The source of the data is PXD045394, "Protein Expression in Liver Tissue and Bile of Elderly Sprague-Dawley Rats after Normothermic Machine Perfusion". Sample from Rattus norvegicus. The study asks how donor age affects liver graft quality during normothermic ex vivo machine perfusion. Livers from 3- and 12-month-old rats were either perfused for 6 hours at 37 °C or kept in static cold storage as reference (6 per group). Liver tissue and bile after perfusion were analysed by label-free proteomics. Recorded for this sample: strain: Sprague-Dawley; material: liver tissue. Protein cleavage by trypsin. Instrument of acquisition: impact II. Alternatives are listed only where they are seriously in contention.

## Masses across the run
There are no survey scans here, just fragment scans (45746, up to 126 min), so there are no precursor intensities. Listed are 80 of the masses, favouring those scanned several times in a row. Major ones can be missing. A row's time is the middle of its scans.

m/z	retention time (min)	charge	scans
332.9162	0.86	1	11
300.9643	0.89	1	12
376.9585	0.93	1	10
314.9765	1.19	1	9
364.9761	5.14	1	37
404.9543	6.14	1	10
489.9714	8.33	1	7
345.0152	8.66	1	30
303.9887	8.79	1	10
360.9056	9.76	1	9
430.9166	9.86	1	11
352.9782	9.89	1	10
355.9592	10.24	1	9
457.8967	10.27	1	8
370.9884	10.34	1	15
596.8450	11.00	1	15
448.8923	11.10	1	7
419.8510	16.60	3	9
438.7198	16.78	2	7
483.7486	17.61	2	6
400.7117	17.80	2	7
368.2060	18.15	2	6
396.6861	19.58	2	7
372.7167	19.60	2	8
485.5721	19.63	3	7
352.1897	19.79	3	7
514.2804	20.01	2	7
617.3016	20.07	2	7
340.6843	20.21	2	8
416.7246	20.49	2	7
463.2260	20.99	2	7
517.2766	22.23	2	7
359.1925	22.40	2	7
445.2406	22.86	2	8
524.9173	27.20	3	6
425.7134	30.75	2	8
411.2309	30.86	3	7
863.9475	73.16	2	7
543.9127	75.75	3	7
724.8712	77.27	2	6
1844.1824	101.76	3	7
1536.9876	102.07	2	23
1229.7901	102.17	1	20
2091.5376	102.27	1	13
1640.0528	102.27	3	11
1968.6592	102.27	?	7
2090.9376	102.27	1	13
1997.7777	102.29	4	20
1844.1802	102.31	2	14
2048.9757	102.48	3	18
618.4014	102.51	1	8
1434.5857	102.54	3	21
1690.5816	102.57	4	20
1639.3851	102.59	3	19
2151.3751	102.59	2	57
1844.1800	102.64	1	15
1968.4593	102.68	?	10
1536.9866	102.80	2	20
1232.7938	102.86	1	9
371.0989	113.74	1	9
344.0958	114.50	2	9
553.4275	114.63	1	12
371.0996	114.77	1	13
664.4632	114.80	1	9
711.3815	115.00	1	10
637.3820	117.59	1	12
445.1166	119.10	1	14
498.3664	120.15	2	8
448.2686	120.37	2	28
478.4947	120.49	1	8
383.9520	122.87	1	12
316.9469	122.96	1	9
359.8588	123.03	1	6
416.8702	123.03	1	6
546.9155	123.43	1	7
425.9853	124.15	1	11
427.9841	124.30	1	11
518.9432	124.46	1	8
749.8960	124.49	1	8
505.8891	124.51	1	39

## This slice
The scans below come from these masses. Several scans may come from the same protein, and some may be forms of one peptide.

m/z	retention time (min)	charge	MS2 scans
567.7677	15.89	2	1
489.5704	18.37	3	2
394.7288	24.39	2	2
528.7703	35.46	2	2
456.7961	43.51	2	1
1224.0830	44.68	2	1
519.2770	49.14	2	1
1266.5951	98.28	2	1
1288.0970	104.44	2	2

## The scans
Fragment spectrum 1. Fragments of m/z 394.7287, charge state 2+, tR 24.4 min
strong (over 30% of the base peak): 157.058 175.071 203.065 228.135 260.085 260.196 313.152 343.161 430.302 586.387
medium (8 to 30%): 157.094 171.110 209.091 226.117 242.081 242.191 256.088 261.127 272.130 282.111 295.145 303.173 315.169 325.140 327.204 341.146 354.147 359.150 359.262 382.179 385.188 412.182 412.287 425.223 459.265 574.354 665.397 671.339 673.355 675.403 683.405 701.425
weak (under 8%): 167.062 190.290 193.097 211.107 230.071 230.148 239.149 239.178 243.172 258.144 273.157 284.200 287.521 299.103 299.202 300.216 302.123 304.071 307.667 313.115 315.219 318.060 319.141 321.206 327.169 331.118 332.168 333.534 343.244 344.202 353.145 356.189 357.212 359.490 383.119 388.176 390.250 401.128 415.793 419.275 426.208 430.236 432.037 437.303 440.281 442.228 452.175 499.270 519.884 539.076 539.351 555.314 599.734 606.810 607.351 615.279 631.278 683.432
Sequence: SDGVAVLK
Match probability: 99%
Competing matches: nothing close
Annotation:
* 175.07 = a2+
* 203.07 = b2+
* 242.08 = b3-H2O+
* 243.17 = y2-NH3+
* 260.09 = b3+
* 260.20 = y2+
* 341.15 = b4-H2O+
* 343.16 = DGVA internal
* 359.15 = b4+
* 359.26 = y3+
* 412.18 = b5-H2O+
* 412.29 = y4-H2O+
* 430.30 = y4+
* 586.39 = y6+
* 683.41 = y7-H2O+
* 701.43 = y7+

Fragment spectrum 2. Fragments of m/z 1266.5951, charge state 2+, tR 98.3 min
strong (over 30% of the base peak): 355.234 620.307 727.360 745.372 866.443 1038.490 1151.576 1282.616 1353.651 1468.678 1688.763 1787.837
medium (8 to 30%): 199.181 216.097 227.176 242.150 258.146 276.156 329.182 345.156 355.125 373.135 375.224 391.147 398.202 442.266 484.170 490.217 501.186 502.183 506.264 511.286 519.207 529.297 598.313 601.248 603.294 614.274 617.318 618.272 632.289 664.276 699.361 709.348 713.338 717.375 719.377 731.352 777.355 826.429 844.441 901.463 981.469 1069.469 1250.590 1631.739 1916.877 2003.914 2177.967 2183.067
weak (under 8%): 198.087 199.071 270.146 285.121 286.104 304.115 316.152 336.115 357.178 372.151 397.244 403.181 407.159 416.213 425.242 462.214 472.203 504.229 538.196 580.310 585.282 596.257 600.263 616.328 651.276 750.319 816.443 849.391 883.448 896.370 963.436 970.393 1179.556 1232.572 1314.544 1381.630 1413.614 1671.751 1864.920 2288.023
Sequence: ILQSSSEVGYDAMLGDFVNMVEK
Match probability: 99%
Competing matches: nothing close
Annotation:
* 198.09 = QS-H2O internal
* 199.18 = a2+
* 216.10 = QS internal
* 227.18 = b2+
* 242.15 = LQ internal
* 258.15 = y2-H2O+
* 276.16 = y2+
* 286.10 = SSE-H2O internal
* 304.12 = SSE internal
* 316.15 = SEV internal
* 329.18 = LQS internal
* 345.16 = VNM internal
* 355.23 = b3+
* 375.22 = y3+
* 391.15 = SSSE internal
* 403.18 = SSEV internal
* 407.16 = GYDA internal
* 416.21 = LQSS internal
* 425.24 = b4-NH3+
* 442.27 = b4+
* 506.26 = y4+
* 511.29 = b5-H2O+
* 529.30 = b5+
* 598.31 = b6-H2O+
* 616.33 = b6+
* 620.31 = y5+
* 717.38 = a7+
* 719.38 = y6+
* 727.36 = b7-H2O+
* 745.37 = b7+
* 816.44 = a8+
* 826.43 = b8-H2O+
* 844.44 = b8+
* 866.44 = y7+
* 883.45 = b9-H2O+
* 901.46 = b9+
* 981.47 = y8+
* 1038.49 = y9+
* 1151.58 = y10+
* 1179.56 = b11+
* 1232.57 = b12-H2O+
* 1250.59 = b12+
* 1282.62 = y11+
* 1353.65 = y12+
* 1381.63 = b13+
* 1468.68 = y13+
* 1631.74 = y14+
* 1671.75 = y15-NH3+
* 1688.76 = y15+
* 1787.84 = y16+
* 1916.88 = y17+
* 2003.91 = y18+
* 2177.97 = y20+
* 2288.02 = y21-H2O+

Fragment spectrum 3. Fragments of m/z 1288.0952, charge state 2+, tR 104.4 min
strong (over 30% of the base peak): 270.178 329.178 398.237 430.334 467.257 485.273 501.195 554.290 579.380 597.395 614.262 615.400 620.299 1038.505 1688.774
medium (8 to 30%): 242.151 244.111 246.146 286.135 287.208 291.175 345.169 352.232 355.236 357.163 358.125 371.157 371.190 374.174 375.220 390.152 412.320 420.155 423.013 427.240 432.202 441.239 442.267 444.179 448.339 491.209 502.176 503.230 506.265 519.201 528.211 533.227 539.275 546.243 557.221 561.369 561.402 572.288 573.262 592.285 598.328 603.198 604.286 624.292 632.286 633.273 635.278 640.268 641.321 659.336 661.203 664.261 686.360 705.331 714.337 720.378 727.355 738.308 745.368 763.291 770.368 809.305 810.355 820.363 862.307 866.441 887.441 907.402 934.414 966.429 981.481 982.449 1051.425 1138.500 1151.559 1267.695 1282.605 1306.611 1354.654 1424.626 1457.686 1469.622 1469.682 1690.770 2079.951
Compared with scan 2, this peptide measures about 43.00 Da heavier. Recurring here: scan 2's y4+, y5+, y7+, y8+, y9+, y10+, y11+ and y15+. Moved by the same mass: scan 2's b2+ to 270.18, b3+ to 398.24, b4+ to 485.27, b6+ to 659.34, b8+ to 887.44.
Sequence: [Carbamyl]-ILQSSSEVGYDAMLGDFVNMVEK
Match probability: 90%
Competing matches: nothing close
Annotation:
* 270.18 = b2+
* 329.18 = LQS internal
* 375.22 = y3+
* 398.24 = b3+
* 467.26 = b4-H2O+
* 485.27 = b4+
* 506.27 = y4+
* 554.29 = b5-H2O+
* 620.30 = y5+
* 641.32 = b6-H2O+
* 659.34 = b6+
* 770.37 = b7-H2O+
* 866.44 = y7+
* 887.44 = b8+
* 981.48 = y8+
* 1038.51 = y9+
* 1151.56 = y10+
* 1282.61 = y11+
* 1424.63 = b13+
* 1688.77 = y15+

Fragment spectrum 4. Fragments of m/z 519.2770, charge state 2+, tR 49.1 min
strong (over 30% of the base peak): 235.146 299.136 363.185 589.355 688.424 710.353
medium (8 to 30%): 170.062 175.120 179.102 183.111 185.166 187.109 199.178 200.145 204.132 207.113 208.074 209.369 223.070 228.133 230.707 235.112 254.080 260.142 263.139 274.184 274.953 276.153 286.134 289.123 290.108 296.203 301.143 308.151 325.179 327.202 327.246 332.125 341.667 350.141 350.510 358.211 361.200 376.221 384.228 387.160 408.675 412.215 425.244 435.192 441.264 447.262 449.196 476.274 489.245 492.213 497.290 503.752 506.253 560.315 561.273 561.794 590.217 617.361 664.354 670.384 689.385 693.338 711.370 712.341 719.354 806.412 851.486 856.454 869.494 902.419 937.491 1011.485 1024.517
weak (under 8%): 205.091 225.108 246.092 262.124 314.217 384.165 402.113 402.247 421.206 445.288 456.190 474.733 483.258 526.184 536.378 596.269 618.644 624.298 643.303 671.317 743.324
Sequence: DAYVLLSEK
Match probability: 99%
Competing matches: nothing close
Annotation:
* 276.15 = y2+
* 332.13 = b3-H2O+
* 350.14 = b3+
* 363.19 = y3+
* 376.22 = YVL internal
* 421.21 = a4+
* 447.26 = AYVL internal
* 449.20 = b4+
* 476.27 = y4+
* 589.36 = y5+
* 688.42 = y6+
* 851.49 = y7+

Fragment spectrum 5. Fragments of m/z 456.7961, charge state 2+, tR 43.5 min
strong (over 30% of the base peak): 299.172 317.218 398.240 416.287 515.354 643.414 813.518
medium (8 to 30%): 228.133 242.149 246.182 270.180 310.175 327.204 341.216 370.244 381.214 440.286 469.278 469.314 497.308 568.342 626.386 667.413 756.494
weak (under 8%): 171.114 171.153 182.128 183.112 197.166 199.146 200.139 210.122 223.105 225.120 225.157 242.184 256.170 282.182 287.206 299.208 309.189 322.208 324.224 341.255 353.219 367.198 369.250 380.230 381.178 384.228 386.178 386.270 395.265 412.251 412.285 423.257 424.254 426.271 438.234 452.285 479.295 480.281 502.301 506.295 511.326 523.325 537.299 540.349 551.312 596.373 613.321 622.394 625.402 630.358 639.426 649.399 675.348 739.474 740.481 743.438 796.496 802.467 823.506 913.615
Sequence: VGLQVVAVK
Match probability: 95%
Competing matches: nothing close
Annotation:
* 171.11 = GL internal
* 199.15 = VV internal
* 200.14 = QV-CO internal
* 228.13 = QV internal
* 242.15 = LQ internal
* 242.18 = a3+
* 246.18 = y2+
* 270.18 = b3+
* 299.17 = GLQ internal
* 299.21 = y3-H2O+
* 317.22 = y3+
* 322.21 = y6++
* 327.20 = QVV internal
* 341.22 = LQV internal
* 369.25 = VVAV internal
* 370.24 = y7-NH3++
* 380.23 = b4-H2O+
* 381.21 = b4-NH3+
* 398.24 = b4+
* 416.29 = y4+
* 440.29 = LQVV internal
* 469.31 = a5+
* 479.30 = b5-H2O+
* 480.28 = b5-NH3+
* 497.31 = b5+
* 515.35 = y5+
* 596.37 = b6+
* 626.39 = y6-NH3+
* 643.41 = y6+
* 649.40 = b7-H2O+
* 667.41 = b7+
* 739.47 = y7-NH3+
* 756.49 = y7+
* 796.50 = y8-NH3+
* 813.52 = y8+

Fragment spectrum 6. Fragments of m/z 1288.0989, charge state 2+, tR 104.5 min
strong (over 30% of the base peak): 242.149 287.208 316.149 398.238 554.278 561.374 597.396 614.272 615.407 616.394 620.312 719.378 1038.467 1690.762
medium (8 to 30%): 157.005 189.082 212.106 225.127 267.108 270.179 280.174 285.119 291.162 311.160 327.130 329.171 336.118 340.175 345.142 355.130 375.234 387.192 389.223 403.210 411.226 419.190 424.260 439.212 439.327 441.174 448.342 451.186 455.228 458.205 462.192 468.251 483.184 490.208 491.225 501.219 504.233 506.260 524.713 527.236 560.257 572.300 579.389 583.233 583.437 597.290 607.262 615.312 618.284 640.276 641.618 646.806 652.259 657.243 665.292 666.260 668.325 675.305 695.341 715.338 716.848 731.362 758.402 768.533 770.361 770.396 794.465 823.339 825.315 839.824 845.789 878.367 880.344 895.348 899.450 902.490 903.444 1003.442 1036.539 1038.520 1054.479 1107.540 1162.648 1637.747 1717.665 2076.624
Sequence: [Carbamyl]-ILQSSSEVGYDAMLGDFVNMVEK
Match probability: 40%
Competing matches: nothing close
Annotation:
* 270.18 = b2+
* 398.24 = b3+
* 468.25 = b4-NH3+
* 506.26 = y4+
* 572.30 = b5+
* 620.31 = y5+
* 668.33 = y12-H2O++
* 719.38 = y6+
* 770.36 = b7-H2O+
* 1107.54 = b10+

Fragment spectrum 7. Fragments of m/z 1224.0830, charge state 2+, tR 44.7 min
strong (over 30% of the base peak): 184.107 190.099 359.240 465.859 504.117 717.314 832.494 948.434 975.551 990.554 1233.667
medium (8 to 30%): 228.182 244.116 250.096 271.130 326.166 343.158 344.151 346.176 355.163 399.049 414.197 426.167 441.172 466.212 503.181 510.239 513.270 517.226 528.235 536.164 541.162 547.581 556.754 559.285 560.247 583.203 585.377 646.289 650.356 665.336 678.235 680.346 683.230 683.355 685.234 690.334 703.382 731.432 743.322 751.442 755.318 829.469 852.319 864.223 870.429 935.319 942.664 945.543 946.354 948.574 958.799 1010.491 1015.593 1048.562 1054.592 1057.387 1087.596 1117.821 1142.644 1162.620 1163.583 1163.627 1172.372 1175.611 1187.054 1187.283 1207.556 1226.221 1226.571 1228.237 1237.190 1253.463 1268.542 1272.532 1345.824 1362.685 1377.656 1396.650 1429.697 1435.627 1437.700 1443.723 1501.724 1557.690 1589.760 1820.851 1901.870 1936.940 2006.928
Sequence: VQDVANNTNEEAGDGTTTATVLAR
Match probability: 90%
Competing matches: nothing close
Annotation:
* 343.16 = b3+
* 359.24 = y3+
* 513.27 = b5+
* 731.43 = y7+
* 832.49 = y8+
* 990.55 = y10+
* 1162.62 = y12+
* 1163.63 = y12+ 13C
* 1233.67 = y13+
* 1268.54 = b12-NH3+
* 1362.69 = y14+
* 1820.85 = y18+

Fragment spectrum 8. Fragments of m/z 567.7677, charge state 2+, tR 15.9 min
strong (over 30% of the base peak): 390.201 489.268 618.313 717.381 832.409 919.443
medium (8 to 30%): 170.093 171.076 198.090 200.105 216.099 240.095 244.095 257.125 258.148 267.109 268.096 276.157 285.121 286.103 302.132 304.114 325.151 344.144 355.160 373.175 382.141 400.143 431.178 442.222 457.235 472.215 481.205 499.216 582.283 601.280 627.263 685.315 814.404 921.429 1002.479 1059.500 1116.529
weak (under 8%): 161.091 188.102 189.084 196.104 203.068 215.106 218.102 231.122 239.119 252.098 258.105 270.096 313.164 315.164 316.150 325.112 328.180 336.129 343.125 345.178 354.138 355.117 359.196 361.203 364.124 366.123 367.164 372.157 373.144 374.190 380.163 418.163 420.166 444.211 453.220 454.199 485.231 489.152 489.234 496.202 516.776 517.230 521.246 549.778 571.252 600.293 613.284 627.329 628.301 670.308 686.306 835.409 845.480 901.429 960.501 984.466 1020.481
Sequence: GGTSDVEVNEK
Match probability: 99%
Competing matches: nothing close
Annotation:
* 188.10 = a3+
* 198.09 = b3-H2O+
* 203.07 = SD internal
* 215.11 = DV internal
* 216.10 = b3+
* 244.10 = NE internal
* 258.15 = y2-H2O+
* 276.16 = y2+
* 285.12 = b4-H2O+
* 286.10 = TSD-H2O internal
* 304.11 = TSD internal
* 359.20 = y6++
* 373.18 = y3-NH3+
* 390.20 = y3+
* 418.16 = b5+
* 431.18 = SDVE internal
* 489.23 = a6+
* 489.27 = y4+
* 499.22 = b6-H2O+
* 517.23 = b6+
* 601.28 = y5-NH3+
* 618.31 = y5+
* 717.38 = y6+
* 814.40 = y7-H2O+
* 832.41 = y7+
* 901.43 = y8-H2O+
* 919.44 = y8+
* 1002.48 = y9-H2O+
* 1020.48 = y9+
* 1059.50 = y10-H2O+

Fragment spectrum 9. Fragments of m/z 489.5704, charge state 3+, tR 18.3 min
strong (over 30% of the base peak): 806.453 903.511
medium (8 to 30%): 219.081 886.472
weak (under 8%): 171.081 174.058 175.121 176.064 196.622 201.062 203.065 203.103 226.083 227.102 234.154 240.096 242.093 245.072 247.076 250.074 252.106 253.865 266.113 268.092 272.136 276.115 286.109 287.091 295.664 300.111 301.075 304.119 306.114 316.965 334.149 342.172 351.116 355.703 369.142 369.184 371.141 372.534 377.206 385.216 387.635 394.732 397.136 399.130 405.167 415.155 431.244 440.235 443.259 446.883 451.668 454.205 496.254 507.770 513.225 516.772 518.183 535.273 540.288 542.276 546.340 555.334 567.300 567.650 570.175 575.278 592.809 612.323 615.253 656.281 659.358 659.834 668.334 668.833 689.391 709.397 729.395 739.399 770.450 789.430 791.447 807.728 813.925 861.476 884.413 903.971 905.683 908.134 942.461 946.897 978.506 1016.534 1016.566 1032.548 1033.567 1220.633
Sequence: MDSTEPPYSQK[Dimethyl]R
Match probability: 85%
Competing matches: nothing close
Annotation:
* 175.12 = y1+
* 203.07 = DS internal
* 219.08 = a2+
* 227.10 = EP internal
* 247.08 = b2+
* 306.11 = a3+
* 394.73 = y6-H2O++
* 443.26 = y7-H2O++
* 507.77 = y8-H2O++
* 516.77 = y8++
* 546.34 = y4+
* 567.30 = y9++
* 668.33 = y11++
* 668.83 = y11++ 13C
* 709.40 = y5+
* 729.40 = PPYSQK[Dimethyl] internal
* 789.43 = y6-NH3+
* 806.45 = y6+
* 886.47 = y7-NH3+
* 903.51 = y7+
* 1032.55 = y8+
* 1220.63 = y10+

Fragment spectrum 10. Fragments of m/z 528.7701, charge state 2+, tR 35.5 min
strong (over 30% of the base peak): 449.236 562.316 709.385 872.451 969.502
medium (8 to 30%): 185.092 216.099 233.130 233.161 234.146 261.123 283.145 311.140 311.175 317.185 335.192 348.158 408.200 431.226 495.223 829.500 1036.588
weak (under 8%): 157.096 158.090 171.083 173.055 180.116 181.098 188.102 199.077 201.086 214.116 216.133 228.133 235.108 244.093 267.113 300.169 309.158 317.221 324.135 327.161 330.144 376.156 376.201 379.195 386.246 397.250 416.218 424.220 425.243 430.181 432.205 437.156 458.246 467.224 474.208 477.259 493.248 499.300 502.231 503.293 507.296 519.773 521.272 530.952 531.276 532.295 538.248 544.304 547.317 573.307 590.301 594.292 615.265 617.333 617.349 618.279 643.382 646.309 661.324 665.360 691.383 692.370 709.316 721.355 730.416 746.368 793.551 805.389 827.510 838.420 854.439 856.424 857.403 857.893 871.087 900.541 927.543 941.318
Sequence: SPYFINTSK
Match probability: 99%
Competing matches: nothing close
Annotation:
* 157.10 = a2+
* 185.09 = b2+
* 188.10 = NT-CO internal
* 216.10 = NT internal
* 216.13 = y2-H2O+
* 228.13 = IN internal
* 233.13 = PY-CO internal
* 234.15 = y2+
* 261.12 = PY internal
* 283.15 = YF-CO internal
* 311.14 = YF internal
* 317.19 = y3-H2O+
* 330.14 = b3-H2O+
* 335.19 = y3+
* 348.16 = b3+
* 424.22 = YFI internal
* 431.23 = y4-H2O+
* 432.21 = y4-NH3+
* 449.24 = y4+
* 495.22 = b4+
* 521.27 = PYFI internal
* 544.30 = y5-H2O+
* 562.32 = y5+
* 590.30 = b5-H2O+
* 691.38 = y6-H2O+
* 709.39 = y6+
* 805.39 = b7-H2O+
* 854.44 = y7-H2O+
* 872.45 = y7+
* 969.50 = y8+

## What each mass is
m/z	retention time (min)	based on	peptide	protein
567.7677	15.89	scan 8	GGTSDVEVNEK	Hspd1
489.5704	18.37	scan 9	MDSTEPPYSQK[Dimethyl]R	Eef1a1
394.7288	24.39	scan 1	SDGVAVLK	Hspd1
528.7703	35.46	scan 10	SPYFINTSK	Hspd1
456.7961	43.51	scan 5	VGLQVVAVK	Hspd1
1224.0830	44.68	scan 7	VQDVANNTNEEAGDGTTTATVLAR	Hspd1
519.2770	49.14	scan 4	DAYVLLSEK	Hspd1
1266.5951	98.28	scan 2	ILQSSSEVGYDAMLGDFVNMVEK	Hspd1
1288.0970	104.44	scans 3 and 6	[Carbamyl]-ILQSSSEVGYDAMLGDFVNMVEK	Hspd1

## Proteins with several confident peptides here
- Scans 1, 2, 3, 4, 5, 7, 8 and 10: 7 peptides of 60 kDa heat shock protein, mitochondrial (Hspd1, P63039). These scans cover residues 98-121, 225-233, 241-249, 293-301, 398-405, 407-417 and 494-516 of its 573 residues. Scan 6 may belong here too.